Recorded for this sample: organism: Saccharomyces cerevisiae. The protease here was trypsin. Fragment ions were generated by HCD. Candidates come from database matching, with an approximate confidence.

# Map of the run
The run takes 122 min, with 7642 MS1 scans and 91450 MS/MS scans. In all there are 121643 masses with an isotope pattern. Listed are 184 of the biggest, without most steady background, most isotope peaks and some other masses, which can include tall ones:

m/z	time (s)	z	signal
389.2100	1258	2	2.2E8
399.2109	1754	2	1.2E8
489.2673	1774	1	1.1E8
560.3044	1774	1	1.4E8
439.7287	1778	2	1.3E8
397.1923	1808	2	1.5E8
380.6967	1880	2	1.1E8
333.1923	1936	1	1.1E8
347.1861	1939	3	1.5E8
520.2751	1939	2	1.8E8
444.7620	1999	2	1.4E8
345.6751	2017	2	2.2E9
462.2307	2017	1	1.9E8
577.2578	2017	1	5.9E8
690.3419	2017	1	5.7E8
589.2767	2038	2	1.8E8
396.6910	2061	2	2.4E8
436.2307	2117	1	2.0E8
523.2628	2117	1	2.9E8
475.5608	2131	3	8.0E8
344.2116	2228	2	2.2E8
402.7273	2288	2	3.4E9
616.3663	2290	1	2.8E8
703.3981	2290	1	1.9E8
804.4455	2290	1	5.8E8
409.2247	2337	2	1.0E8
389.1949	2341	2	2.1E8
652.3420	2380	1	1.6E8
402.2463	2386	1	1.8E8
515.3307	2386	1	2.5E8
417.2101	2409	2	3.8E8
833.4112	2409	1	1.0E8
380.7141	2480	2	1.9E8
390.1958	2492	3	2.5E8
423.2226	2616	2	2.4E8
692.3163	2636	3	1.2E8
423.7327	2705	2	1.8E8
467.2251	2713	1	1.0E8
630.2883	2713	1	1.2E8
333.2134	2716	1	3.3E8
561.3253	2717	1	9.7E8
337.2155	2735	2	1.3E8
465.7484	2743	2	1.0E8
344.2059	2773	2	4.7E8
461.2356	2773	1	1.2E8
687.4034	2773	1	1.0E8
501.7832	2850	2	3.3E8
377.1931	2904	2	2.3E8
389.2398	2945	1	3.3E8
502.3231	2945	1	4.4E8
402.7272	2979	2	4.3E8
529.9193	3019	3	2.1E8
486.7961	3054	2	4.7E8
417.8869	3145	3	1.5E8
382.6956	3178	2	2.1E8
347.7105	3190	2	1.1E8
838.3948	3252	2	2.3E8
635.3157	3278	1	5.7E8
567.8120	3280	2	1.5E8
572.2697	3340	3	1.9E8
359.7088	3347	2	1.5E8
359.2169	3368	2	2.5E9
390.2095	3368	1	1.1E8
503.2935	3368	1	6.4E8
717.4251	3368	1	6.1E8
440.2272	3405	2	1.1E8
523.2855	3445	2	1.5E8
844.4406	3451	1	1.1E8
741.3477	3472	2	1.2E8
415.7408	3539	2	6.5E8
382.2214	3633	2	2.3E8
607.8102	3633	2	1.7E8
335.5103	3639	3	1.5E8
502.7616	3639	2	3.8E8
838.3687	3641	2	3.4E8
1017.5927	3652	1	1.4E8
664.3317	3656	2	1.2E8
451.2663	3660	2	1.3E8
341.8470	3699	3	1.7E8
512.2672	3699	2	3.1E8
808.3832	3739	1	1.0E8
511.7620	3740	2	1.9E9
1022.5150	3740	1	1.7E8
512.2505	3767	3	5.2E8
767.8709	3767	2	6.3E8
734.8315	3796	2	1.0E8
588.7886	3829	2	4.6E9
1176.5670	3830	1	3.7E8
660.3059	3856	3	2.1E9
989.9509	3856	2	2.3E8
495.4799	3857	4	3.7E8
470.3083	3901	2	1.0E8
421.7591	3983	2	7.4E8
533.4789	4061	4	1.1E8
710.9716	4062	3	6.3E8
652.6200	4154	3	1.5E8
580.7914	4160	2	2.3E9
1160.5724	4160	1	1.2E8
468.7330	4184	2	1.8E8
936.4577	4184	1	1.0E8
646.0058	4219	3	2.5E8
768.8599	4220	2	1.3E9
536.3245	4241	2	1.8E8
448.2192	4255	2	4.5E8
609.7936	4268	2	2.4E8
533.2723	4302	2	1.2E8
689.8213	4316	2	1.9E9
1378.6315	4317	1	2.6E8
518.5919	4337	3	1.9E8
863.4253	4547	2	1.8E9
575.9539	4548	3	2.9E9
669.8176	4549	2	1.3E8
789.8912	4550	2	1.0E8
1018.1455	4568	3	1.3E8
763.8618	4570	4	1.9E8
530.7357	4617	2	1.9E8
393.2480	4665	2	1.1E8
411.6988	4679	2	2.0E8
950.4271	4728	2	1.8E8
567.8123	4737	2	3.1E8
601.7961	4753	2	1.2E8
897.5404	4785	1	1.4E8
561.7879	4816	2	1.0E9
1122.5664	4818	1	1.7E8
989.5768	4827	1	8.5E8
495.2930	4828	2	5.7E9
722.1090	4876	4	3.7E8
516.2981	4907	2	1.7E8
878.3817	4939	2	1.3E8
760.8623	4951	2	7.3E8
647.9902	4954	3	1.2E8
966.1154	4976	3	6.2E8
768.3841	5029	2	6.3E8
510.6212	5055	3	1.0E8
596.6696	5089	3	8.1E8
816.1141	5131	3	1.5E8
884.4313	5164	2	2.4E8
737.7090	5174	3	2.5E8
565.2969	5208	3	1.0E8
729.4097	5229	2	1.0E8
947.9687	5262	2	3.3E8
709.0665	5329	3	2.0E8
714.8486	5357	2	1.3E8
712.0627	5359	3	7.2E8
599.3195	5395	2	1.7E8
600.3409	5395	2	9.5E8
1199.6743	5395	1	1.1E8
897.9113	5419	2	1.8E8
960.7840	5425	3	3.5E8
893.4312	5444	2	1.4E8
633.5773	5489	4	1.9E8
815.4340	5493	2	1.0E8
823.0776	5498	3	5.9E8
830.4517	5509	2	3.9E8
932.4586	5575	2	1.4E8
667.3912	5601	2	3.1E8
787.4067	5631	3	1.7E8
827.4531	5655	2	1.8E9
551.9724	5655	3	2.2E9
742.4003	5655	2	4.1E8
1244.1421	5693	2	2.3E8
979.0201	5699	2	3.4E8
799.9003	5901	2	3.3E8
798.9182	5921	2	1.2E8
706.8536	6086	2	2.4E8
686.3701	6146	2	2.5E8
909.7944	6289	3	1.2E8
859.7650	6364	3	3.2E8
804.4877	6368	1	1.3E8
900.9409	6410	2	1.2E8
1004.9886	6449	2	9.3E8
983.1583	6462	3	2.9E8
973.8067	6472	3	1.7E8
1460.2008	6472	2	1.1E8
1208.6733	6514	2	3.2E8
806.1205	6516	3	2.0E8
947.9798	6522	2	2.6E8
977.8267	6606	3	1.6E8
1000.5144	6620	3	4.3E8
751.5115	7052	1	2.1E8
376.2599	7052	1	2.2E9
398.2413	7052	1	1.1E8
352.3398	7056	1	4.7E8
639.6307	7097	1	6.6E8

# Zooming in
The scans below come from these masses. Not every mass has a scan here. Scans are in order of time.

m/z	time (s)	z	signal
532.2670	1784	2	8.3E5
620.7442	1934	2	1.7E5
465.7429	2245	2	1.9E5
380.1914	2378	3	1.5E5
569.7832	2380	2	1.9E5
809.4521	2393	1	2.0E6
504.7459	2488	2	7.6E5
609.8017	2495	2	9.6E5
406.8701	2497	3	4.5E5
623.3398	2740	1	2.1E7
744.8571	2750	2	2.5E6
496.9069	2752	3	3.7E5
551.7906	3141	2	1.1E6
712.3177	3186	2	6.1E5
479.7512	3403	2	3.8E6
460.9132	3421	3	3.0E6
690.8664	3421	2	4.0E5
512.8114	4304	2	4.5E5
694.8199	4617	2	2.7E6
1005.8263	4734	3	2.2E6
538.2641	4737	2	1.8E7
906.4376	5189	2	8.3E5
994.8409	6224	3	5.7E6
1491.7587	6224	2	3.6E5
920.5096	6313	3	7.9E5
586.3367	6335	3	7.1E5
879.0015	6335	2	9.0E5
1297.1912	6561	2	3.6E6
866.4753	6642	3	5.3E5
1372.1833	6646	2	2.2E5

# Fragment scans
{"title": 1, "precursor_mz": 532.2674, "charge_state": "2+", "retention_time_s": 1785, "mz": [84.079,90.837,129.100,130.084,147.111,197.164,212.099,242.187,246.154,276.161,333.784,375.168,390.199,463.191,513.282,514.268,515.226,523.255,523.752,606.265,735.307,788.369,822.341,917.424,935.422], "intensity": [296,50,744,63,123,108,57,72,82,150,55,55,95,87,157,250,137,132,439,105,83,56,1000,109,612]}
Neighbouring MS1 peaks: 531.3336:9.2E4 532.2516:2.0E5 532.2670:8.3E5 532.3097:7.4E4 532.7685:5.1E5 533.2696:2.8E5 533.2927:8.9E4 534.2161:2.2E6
Peak labels: {"84.079": "imm. K-17", "129.100": "y1-18", "130.084": "y1-17", "147.111": "y1", "242.187": "b2", "390.199": "y3", "523.255": "precursor-18^2+", "523.752": "precursor-17^2+", "606.265": "y5", "735.307": "y6", "788.369": "b7", "822.341": "y7", "917.424": "b8", "935.422": "y8"}
ID: KLSESENEK
Confidence: very high, 99%

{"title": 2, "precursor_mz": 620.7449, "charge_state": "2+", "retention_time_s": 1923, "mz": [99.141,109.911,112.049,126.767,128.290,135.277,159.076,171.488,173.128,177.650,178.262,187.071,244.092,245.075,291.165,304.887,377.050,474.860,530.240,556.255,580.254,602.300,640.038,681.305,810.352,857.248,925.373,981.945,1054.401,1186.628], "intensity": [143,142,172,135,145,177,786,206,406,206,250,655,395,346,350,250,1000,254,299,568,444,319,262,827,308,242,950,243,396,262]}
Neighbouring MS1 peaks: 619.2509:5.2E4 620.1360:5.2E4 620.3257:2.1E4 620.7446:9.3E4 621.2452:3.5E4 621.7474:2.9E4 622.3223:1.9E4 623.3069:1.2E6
Peak labels: {"159.076": "a2", "187.071": "b2", "245.075": "int ED", "291.165": "y3", "580.254": "y6", "681.305": "y7", "810.352": "y8", "925.373": "y9", "1054.401": "y10"}
ID: DAEDETSSDGSK
Confidence: very high, 99%

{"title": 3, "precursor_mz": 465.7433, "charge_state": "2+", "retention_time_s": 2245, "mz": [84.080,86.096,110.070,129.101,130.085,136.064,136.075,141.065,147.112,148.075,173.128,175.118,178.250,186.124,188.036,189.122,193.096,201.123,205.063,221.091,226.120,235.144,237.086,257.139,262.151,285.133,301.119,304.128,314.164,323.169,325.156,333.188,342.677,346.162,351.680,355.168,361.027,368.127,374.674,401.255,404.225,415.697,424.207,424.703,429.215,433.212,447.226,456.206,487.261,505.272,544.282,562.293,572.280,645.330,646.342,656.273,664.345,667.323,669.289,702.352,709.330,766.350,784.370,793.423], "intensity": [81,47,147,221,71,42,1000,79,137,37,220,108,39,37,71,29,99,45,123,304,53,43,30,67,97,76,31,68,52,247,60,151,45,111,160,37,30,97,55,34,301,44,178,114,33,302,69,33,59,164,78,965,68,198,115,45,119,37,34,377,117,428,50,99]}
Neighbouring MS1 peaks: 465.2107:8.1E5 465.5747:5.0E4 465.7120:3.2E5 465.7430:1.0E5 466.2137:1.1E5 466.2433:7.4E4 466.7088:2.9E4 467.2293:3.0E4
Peak labels: {"84.080": "imm. K-17", "110.070": "imm. H", "129.101": "y1-18", "130.085": "y1-17", "147.112": "y1", "257.139": "a2", "285.133": "b2", "646.342": "y6", "656.273": "b6", "766.350": "b7-18", "784.370": "b7", "793.423": "y7"}
ID: HFDQAGKK
Confidence: low, 40%
Lower-ranked matches: another sequence or form (low, 60%)

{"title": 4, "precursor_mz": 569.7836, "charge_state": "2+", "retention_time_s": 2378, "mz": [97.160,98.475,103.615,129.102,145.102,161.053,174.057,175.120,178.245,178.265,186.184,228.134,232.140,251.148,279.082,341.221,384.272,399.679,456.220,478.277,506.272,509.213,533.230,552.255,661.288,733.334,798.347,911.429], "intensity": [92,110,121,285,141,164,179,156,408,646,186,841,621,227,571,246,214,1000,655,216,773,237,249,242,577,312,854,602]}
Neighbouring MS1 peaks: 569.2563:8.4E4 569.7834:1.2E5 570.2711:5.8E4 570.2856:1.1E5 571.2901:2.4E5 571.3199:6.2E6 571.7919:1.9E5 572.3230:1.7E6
Peak labels: {"175.120": "y1", "228.134": "b2", "232.140": "y2", "251.148": "int IH", "341.221": "b3", "399.679": "y7^2+", "456.220": "y8^2+", "478.277": "b4", "533.230": "y5", "661.288": "y6", "798.347": "y7", "911.429": "y8"}
ID: VQIHQEGN[Deamidated]GR
Confidence: very high, 99%

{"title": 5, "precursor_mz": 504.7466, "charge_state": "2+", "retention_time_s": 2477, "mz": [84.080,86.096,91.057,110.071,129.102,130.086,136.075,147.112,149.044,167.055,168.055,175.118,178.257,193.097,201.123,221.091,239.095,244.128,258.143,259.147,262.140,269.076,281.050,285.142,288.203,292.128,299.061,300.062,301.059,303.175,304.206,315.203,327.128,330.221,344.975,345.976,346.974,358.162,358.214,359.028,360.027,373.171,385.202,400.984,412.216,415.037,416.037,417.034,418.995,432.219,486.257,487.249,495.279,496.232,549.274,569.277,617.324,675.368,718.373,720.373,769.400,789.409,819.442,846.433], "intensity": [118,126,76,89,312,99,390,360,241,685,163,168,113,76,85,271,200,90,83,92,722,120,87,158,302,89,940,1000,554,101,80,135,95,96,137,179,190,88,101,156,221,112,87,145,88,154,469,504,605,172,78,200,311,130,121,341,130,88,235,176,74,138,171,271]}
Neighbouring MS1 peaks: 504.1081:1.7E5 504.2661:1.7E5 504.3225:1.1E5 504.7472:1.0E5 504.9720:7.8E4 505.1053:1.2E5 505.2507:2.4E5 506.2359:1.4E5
Peak labels: {"86.096": "imm. L/I", "110.071": "imm. H", "175.118": "y1", "285.142": "y4^2+", "303.175": "y2", "327.128": "b3", "385.202": "y6^2+", "432.219": "y3", "496.232": "precursor-17^2+", "569.277": "y4", "769.400": "y6"}
ID: [Gln->pyro-Glu]-QQSIHEQR
Confidence: high, 90%

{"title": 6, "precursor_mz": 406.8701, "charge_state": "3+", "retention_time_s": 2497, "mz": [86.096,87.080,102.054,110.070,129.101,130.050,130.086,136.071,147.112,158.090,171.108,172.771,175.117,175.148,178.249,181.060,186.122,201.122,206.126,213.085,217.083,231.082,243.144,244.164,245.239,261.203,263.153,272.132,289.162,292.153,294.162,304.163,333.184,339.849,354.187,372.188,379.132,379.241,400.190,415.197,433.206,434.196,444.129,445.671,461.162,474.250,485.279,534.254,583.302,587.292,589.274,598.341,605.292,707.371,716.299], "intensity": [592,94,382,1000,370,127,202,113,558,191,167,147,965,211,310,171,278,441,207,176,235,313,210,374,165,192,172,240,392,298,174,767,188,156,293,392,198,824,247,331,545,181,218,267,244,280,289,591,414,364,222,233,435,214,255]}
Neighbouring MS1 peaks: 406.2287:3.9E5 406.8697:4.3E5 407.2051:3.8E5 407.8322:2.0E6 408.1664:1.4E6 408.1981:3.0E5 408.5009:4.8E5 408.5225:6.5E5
Peak labels: {"86.096": "imm. L/I", "102.054": "imm. E", "158.090": "y1-17", "175.117": "y1", "243.144": "b2", "304.163": "y2", "372.188": "b3", "415.197": "y3-18", "433.206": "y3", "485.279": "b4", "534.254": "y4", "605.292": "y5"}
ID: NKEIEATEER
Confidence: very high, 99%

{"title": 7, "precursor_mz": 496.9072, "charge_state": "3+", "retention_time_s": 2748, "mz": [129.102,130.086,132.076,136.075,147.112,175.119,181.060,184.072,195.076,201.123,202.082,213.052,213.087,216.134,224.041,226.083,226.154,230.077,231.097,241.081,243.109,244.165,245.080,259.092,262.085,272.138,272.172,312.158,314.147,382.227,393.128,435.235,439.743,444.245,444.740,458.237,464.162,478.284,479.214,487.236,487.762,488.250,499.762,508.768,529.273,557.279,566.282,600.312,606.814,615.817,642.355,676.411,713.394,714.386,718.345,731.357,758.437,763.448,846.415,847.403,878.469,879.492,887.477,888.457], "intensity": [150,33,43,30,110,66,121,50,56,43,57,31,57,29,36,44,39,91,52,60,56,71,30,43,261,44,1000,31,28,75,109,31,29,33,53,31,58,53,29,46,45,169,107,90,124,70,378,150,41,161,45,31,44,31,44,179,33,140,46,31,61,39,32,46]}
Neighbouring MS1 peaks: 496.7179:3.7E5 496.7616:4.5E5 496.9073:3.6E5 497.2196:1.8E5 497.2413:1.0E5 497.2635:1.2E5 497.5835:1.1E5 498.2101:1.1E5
Peak labels: {"129.102": "y1-18", "130.086": "y1-17", "147.112": "y1", "226.154": "y2-18", "231.097": "a2", "241.081": "b2-18", "244.165": "y2", "259.092": "b2", "435.235": "y7-18^2+", "444.245": "y7^2+", "499.762": "y8-18^2+", "508.768": "y8^2+", "557.279": "y9-18^2+", "566.282": "y9^2+", "606.814": "y10-18^2+", "615.817": "y10^2+", "758.437": "y6", "887.477": "y7"}
ID: EEVDEEEEKKPK
Confidence: very high, 99%

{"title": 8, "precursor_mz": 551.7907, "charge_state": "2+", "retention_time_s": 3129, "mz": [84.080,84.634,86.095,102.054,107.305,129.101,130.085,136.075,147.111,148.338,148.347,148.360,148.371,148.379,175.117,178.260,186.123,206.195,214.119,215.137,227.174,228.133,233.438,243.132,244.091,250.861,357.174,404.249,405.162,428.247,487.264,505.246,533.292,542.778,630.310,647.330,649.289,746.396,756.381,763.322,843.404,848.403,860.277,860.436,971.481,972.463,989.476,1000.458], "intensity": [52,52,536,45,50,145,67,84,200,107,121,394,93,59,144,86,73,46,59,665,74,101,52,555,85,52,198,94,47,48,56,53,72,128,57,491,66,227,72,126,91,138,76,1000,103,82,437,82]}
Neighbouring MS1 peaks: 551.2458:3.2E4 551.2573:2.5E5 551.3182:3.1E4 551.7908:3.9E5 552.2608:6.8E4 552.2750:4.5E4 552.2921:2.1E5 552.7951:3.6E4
Peak labels: {"84.080": "imm. K-17", "86.095": "imm. L/I", "102.054": "imm. E", "129.101": "y1-18", "130.085": "y1-17", "147.111": "y1", "186.123": "int NV-28", "214.119": "int NV", "215.137": "a2", "243.132": "b2", "244.091": "int EN", "357.174": "b3", "404.249": "y4", "533.292": "y5", "542.778": "precursor-18^2+", "630.310": "y6-17", "647.330": "y6", "746.396": "y7", "843.404": "y8-17", "860.436": "y8", "971.481": "y9-18", "972.463": "y9-17", "989.476": "y9"}
ID: IENVNESAVK
Confidence: very high, 99%

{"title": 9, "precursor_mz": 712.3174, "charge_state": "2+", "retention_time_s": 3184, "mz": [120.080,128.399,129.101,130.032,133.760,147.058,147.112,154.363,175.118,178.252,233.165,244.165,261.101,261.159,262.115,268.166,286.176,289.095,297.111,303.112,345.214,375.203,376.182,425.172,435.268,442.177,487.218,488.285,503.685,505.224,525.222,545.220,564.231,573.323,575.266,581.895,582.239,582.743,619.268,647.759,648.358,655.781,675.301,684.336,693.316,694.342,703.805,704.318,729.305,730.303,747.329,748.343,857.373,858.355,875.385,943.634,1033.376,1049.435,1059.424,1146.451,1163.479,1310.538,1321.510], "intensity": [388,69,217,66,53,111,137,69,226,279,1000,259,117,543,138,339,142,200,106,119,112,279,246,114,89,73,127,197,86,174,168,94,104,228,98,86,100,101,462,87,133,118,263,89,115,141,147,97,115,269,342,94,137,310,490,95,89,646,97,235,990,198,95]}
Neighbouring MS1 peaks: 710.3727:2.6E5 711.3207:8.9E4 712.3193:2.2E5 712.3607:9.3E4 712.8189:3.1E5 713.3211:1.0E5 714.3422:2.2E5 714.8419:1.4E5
Peak labels: {"120.080": "imm. F", "129.101": "y1-18", "147.112": "y1", "233.165": "a2", "261.101": "int NC[+71.0371]-28", "261.159": "b2", "289.095": "int NC[+71.0371]", "303.112": "int C[+71.0371]Q", "375.203": "b3", "376.182": "y3", "487.218": "y4-18", "505.224": "y4", "525.222": "y8^2+", "582.239": "y9^2+", "582.743": "y9^2+ 13C", "619.268": "y5", "655.781": "y10^2+", "703.805": "precursor-17^2+", "729.305": "y6-18", "730.303": "y6-17", "747.329": "y6", "857.373": "y7-18", "858.355": "y7-17", "875.385": "y7", "1049.435": "y8", "1146.451": "y9-17", "1163.479": "y9", "1310.538": "y10"}
ID: IFNC[+71.0371]QQNENDK
Confidence: high, 90%

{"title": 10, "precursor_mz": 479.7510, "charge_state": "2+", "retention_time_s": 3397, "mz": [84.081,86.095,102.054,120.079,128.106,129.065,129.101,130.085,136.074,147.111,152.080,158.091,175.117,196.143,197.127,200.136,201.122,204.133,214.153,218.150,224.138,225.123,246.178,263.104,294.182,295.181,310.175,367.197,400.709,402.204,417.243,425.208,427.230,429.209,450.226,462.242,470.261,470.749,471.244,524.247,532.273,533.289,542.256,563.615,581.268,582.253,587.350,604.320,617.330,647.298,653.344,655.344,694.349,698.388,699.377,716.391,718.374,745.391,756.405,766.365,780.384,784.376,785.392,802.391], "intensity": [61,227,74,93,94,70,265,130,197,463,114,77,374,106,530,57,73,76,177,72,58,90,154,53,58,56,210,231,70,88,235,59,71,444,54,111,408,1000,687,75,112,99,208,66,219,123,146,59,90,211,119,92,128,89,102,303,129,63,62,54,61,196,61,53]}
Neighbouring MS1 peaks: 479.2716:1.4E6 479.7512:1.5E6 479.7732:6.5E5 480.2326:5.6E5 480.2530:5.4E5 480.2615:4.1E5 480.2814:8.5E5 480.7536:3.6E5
Peak labels: no assignments
ID: no confident match

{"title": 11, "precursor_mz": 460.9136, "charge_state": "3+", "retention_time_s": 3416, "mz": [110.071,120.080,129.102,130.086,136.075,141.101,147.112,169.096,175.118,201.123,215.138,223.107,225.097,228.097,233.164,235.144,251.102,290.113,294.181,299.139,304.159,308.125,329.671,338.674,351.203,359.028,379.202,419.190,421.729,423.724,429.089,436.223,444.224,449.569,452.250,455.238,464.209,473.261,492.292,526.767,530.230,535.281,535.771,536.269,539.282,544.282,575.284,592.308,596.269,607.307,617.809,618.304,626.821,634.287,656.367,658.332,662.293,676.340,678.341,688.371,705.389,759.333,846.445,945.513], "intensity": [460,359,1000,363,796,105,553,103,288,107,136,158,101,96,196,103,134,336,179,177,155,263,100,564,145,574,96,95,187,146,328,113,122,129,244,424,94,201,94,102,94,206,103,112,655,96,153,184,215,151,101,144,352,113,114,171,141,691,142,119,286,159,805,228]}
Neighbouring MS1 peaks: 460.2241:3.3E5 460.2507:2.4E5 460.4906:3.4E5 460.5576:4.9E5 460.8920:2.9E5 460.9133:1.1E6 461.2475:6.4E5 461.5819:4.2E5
Peak labels: {"110.071": "imm. H", "120.080": "imm. F", "129.102": "y1-18", "130.086": "y1-17", "136.075": "imm. Y", "147.112": "y1", "169.096": "b2-17", "223.107": "int SY-28", "225.097": "int HS", "251.102": "int SY", "290.113": "int GSY-18", "294.181": "y2", "308.125": "int GSY", "329.671": "y6-18^2+", "338.674": "y6^2+", "351.203": "y3", "419.190": "b4-17", "421.729": "b8^2+", "423.724": "y8^2+", "436.223": "b4", "452.250": "y4", "455.238": "precursor-17^3+", "473.261": "y9^2+", "535.771": "b11-17^2+", "536.269": "b11-17^2+ 13C", "539.282": "y5", "544.282": "b11^2+", "575.284": "b6-17", "592.308": "b6", "617.809": "b12^2+", "618.304": "y12-17^2+", "626.821": "y12^2+", "658.332": "y6-18", "676.340": "y6", "688.371": "b7-17", "705.389": "b7", "846.445": "y8", "945.513": "y9"}
ID: KGSYVGIHSTGFK
Confidence: very high, 99%

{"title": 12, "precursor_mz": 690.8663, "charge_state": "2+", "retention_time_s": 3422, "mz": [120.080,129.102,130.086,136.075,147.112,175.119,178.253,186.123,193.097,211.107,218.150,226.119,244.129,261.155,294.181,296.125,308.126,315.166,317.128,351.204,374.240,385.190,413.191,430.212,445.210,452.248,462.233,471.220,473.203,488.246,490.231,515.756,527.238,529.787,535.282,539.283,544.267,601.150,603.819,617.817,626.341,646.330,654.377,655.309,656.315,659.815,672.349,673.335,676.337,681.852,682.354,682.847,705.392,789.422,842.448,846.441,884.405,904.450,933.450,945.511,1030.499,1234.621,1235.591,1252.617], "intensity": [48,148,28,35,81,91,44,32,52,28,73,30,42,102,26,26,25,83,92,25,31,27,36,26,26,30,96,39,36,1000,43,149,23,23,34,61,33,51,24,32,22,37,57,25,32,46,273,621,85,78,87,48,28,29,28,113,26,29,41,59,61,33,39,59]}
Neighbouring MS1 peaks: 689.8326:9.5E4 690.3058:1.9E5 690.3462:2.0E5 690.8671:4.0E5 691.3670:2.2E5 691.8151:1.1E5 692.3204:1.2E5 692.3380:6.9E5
Same neutral mass as scan 11, in a different charge state and at about the same time. Recurring here: that scan's y1, y2, y3, y4, y5, y6, y8 and y9.
Peak labels: {"120.080": "imm. F", "129.102": "y1-18", "130.086": "y1-17", "136.075": "imm. Y", "147.112": "y1", "186.123": "b2", "294.181": "y2", "308.126": "int GSY", "351.204": "y3", "452.248": "y4", "535.282": "b5", "539.283": "y5", "617.817": "b12^2+", "676.337": "y6", "681.852": "precursor-18^2+", "682.354": "precursor-17^2+", "705.392": "b7", "789.422": "y7", "842.448": "b8", "846.441": "y8", "945.511": "y9", "1234.621": "b12", "1235.591": "y12-17", "1252.617": "y12"}
ID: KGSYVGIHSTGFK
Confidence: very high, 99%

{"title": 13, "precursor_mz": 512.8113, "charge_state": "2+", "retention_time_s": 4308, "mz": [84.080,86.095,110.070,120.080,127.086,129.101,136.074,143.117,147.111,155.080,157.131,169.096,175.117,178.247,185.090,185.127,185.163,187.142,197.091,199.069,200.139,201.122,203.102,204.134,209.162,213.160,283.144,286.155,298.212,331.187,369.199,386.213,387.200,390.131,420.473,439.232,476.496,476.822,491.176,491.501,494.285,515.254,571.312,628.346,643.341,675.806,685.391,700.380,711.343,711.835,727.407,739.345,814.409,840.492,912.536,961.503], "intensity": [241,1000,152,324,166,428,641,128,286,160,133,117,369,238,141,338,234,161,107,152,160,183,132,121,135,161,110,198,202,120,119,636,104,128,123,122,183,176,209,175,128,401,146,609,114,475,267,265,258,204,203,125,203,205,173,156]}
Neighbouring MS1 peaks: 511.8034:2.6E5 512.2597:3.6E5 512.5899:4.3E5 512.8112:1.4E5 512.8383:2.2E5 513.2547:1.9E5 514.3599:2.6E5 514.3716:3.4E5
Peak labels: {"84.080": "imm. K-17", "86.095": "imm. L/I", "129.101": "y1-18", "147.111": "y1", "157.131": "a2", "185.127": "b2", "204.134": "y2", "298.212": "b3", "571.312": "y6", "628.346": "y7", "727.407": "y8", "840.492": "y9"}
ID: IALVGPNGVGK
Confidence: very high, 99%

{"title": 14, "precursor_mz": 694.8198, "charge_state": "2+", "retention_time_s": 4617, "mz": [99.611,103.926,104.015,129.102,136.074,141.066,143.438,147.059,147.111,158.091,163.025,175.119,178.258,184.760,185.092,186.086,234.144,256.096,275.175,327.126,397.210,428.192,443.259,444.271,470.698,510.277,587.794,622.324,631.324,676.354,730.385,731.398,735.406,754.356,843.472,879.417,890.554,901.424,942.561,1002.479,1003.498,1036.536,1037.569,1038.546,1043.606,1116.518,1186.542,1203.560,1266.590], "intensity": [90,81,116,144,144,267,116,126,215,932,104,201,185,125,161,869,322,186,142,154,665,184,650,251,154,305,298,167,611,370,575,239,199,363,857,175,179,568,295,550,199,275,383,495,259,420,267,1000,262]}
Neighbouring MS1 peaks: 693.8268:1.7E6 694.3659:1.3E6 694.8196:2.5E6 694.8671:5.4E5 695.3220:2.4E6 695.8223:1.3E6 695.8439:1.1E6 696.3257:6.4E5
Peak labels: {"129.102": "y1-18", "136.074": "imm. Y", "147.111": "y1", "158.091": "a2", "186.086": "b2", "234.144": "y2", "256.096": "b3-17", "397.210": "y3", "754.356": "y6", "901.424": "y7", "1002.479": "y8", "1116.518": "y9", "1186.542": "y10-17", "1203.560": "y10"}
ID: NASNTFEDIYSK
Confidence: very high, 99%

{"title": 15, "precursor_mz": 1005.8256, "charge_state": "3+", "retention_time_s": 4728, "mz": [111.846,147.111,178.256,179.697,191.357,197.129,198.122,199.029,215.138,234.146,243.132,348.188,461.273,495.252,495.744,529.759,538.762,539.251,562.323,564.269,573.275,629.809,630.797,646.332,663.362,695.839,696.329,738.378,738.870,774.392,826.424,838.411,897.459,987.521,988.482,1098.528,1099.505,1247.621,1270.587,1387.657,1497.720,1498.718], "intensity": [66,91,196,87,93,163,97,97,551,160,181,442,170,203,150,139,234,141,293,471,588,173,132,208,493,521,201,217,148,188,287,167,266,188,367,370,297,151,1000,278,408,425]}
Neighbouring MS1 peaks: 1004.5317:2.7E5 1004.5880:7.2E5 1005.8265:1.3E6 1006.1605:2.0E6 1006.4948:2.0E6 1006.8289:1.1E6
Peak labels: {"147.111": "y1", "215.138": "a2", "234.146": "y2", "243.132": "b2", "348.188": "y3", "461.273": "y4", "562.323": "y5", "646.332": "y6-17", "663.362": "y6", "826.424": "y7", "897.459": "y8", "1098.528": "y10", "1270.587": "y12", "1387.657": "b13-18", "1497.720": "y15", "1498.718": "y15 13C"}
ID: ELPPINSHQTNSSLGGIGDSNAYTTINSK
Confidence: high, 90%

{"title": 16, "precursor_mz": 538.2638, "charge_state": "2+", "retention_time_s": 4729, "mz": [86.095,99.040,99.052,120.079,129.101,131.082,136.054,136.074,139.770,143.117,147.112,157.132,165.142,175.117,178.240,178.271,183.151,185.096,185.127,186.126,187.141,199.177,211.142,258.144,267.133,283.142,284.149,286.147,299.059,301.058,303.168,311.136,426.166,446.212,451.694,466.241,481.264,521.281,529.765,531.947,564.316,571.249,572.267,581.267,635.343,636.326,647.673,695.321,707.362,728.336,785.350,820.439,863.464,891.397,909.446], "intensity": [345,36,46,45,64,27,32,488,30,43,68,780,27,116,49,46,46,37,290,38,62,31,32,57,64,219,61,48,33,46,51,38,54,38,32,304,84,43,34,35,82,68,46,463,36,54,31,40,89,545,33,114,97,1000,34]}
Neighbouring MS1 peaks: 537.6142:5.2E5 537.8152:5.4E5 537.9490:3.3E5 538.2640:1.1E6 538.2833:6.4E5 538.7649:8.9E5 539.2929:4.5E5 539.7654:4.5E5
Peak labels: no assignments
ID: unknown

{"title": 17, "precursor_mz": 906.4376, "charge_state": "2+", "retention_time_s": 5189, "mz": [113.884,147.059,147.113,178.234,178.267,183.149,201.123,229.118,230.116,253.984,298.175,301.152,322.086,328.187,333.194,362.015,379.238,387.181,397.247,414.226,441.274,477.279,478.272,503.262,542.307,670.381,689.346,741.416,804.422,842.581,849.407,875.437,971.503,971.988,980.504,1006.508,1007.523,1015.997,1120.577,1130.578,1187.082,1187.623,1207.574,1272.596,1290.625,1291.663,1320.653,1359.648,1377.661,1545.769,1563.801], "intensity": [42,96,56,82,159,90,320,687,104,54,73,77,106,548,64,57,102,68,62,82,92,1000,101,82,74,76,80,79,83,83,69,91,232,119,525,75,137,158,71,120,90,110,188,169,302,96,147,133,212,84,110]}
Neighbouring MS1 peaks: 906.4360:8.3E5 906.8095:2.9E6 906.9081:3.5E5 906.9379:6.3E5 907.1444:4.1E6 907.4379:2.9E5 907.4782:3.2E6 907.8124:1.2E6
Peak labels: {"147.113": "y1", "333.194": "y2", "804.422": "y7", "1006.508": "y9", "1120.577": "y10", "1207.574": "y11"}
ID: AVC[+71.0371]M[+15.9949]LSNTTSIAEAWK
Confidence: high, 90%

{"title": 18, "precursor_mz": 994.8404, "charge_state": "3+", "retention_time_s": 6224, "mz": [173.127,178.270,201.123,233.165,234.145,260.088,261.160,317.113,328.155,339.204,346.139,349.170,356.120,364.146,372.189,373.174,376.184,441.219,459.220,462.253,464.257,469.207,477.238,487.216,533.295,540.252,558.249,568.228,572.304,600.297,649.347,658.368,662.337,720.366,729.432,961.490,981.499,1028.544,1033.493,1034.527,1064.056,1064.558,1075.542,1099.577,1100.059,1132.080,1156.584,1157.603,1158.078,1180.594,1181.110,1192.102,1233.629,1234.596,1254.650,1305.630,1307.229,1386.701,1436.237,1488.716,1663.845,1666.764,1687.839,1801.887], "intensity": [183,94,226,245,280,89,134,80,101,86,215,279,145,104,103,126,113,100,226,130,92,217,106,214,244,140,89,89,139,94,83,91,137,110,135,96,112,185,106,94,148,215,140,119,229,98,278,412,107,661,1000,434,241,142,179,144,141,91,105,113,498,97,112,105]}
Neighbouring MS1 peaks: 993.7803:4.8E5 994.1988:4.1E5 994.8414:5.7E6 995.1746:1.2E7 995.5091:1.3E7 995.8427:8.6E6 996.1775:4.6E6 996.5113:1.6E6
Peak labels: {"173.127": "a2", "201.123": "b2", "234.145": "y2", "260.088": "int SGD", "349.170": "y3", "373.174": "b4", "459.220": "a6", "462.253": "y4", "469.207": "b6-18", "487.216": "b6", "533.295": "y5", "572.304": "a7", "600.297": "b7", "662.337": "y6", "1028.544": "y19^2+", "1033.493": "y9", "1064.056": "y20^2+", "1064.558": "y20^2+ 13C", "1099.577": "y21^2+", "1156.584": "y22^2+", "1192.102": "y23^2+", "1233.629": "y11", "1663.845": "y15"}
ID: ISGDGGLANAAAIAHPSFVSIEEIEAIDSK
Confidence: very high, 99%

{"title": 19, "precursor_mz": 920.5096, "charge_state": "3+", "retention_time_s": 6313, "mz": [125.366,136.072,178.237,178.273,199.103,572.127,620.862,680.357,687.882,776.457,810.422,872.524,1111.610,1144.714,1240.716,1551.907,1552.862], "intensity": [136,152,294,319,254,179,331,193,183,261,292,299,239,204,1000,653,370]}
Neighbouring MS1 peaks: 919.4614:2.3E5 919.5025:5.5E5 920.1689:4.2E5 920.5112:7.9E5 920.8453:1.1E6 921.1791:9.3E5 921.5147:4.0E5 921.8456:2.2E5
Peak labels: {"620.862": "y12^2+", "680.357": "b7", "776.457": "y15^2+", "872.524": "y8", "1240.716": "y12", "1551.907": "y15"}
ID: [Acetyl]-SAPTPLAEASQIPTIPALSPLTAKQSK
Confidence: low, 60%
Lower-ranked matches: another sequence or form (low, 40%)

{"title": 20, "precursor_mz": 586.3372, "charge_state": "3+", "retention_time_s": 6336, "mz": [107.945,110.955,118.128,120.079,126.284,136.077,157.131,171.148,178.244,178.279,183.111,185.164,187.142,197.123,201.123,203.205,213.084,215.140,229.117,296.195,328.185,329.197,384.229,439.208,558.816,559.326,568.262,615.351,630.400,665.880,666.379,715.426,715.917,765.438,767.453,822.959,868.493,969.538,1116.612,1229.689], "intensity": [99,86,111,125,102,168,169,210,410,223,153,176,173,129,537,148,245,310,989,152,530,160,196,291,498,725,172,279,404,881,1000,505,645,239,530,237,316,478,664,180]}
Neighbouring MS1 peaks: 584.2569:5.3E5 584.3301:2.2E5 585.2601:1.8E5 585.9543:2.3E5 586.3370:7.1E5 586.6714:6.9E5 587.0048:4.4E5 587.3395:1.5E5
Peak labels: {"120.079": "imm. F", "187.142": "int TI-28", "201.123": "a2", "215.140": "int TI", "229.117": "b2", "328.185": "b3", "384.229": "y7^2+", "558.816": "y10^2+", "615.351": "y11^2+", "630.400": "y6", "665.880": "y12^2+", "666.379": "y12^2+ 13C", "715.426": "y13^2+", "767.453": "y7", "868.493": "y8", "969.538": "y9", "1116.612": "y10", "1229.689": "y11"}
ID: IDVVTIFTTHATLLGR
Confidence: very high, 99%

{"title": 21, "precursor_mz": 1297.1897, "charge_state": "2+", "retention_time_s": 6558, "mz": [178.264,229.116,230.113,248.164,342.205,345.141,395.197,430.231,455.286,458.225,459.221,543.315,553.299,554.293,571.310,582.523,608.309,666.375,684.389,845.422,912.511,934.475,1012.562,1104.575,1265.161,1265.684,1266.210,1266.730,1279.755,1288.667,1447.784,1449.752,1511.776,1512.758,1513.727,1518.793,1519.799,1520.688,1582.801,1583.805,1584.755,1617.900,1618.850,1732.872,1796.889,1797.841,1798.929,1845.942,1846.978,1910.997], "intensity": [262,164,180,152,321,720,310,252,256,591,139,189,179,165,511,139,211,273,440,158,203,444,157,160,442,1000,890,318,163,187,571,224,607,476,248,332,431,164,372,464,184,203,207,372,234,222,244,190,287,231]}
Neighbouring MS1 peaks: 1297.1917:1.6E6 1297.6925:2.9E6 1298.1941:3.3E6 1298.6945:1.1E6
Peak labels: {"230.113": "b2", "248.164": "y2", "342.205": "int DLL", "345.141": "b3", "430.231": "a4", "455.286": "int DLLL", "458.225": "b4", "543.315": "a5", "553.299": "b5-18", "554.293": "b5-17", "571.310": "b5", "666.375": "b6-18", "684.389": "b6", "912.511": "b8", "1288.667": "precursor-17^2+", "1511.776": "y15", "1582.801": "y16", "1583.805": "y16 13C", "1796.889": "y18", "1798.929": "b17-17"}
ID: TQDLLLLDVAPLSLGIETAGGIMTK + an aluminium ion in place of three protons (+23.958 Da) (site open)
Confidence: low, 40%
Lower-ranked matches: another sequence or form (low, 60%)

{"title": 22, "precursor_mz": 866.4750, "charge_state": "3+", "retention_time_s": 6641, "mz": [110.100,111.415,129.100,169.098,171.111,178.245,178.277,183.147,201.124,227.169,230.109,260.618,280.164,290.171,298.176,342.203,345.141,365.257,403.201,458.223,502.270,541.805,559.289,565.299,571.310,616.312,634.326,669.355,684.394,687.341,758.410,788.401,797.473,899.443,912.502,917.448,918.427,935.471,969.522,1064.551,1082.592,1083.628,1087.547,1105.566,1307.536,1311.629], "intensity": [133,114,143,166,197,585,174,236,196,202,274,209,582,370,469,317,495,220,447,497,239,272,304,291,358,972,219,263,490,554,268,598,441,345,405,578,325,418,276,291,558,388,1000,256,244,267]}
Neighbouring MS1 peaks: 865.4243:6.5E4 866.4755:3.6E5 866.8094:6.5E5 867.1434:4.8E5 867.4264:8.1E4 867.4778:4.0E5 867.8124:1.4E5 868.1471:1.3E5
Peak labels: {"169.098": "int AP", "201.124": "int LS", "230.109": "b2", "280.164": "int PLS-18", "298.176": "int PLS", "342.203": "int DLL", "345.141": "b3", "403.201": "int GIMT", "458.223": "b4", "502.270": "y4-18", "559.289": "y5-18", "571.310": "b5", "616.312": "y6-18", "634.326": "y6", "684.394": "b6", "687.341": "y7-18", "758.410": "y15^2+", "788.401": "y8-18", "797.473": "b7", "912.502": "b8", "917.448": "y9-18", "918.427": "y9-17", "1082.592": "b10", "1087.547": "y11-18", "1105.566": "y11"}
ID: TQDLLLLDVAPLSLGIETAGGIMTK[Formyl]
Confidence: very low, 35%
Lower-ranked matches: another sequence or form (moderate, 65%)

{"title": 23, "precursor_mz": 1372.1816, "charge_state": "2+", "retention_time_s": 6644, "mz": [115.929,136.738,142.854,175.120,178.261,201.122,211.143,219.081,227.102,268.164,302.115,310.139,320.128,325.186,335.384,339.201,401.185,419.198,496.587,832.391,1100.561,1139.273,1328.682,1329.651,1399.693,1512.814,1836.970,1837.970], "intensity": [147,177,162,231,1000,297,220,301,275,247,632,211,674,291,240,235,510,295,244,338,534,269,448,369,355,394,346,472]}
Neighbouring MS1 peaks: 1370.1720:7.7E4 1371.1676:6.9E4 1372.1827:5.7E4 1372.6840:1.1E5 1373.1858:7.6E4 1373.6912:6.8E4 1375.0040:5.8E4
Peak labels: {"201.122": "int TV", "219.081": "b2", "227.102": "int PE", "302.115": "b3-18", "320.128": "b3", "325.186": "int PVQ", "401.185": "b4-18", "419.198": "b4", "1100.561": "y9", "1328.682": "y11", "1399.693": "y12", "1512.814": "y13", "1836.970": "y16", "1837.970": "y16 13C"}
ID: SMTVFDPEPVQLADLSTQFFLTEK
Confidence: high, 90%

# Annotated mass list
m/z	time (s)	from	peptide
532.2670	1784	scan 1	KLSESENEK
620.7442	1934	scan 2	DAEDETSSDGSK
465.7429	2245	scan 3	HFDQAGKK (only a guess)
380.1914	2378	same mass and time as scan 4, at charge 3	VQIHQEGN[Deamidated]GR
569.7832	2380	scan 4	VQIHQEGN[Deamidated]GR
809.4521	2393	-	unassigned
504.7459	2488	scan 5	[Gln->pyro-Glu]-QQSIHEQR
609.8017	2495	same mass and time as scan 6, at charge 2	NKEIEATEER
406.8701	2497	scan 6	NKEIEATEER
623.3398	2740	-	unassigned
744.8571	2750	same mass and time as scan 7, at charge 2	EEVDEEEEKKPK
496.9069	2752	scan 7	EEVDEEEEKKPK
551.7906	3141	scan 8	IENVNESAVK
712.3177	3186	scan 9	IFNC[+71.0371]QQNENDK
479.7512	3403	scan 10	unassigned
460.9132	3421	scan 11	KGSYVGIHSTGFK
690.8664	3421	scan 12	KGSYVGIHSTGFK
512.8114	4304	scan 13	IALVGPNGVGK
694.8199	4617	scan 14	NASNTFEDIYSK
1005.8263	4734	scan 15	ELPPINSHQTNSSLGGIGDSNAYTTINSK
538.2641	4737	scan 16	unassigned
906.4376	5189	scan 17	AVC[+71.0371]M[+15.9949]LSNTTSIAEAWK
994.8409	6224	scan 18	ISGDGGLANAAAIAHPSFVSIEEIEAIDSK
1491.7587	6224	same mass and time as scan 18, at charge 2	ISGDGGLANAAAIAHPSFVSIEEIEAIDSK
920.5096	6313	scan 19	[Acetyl]-SAPTPLAEASQIPTIPALSPLTAKQSK (uncertain)
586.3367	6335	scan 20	IDVVTIFTTHATLLGR
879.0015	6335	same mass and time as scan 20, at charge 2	IDVVTIFTTHATLLGR
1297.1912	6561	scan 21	TQDLLLLDVAPLSLGIETAGGIMTK and an aluminium ion in place of three protons (+23.958 Da), position not fixed by the fragments (only a guess)
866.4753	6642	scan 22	TQDLLLLDVAPLSLGIETAGGIMTK[Formyl] (only a guess)
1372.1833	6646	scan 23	SMTVFDPEPVQLADLSTQFFLTEK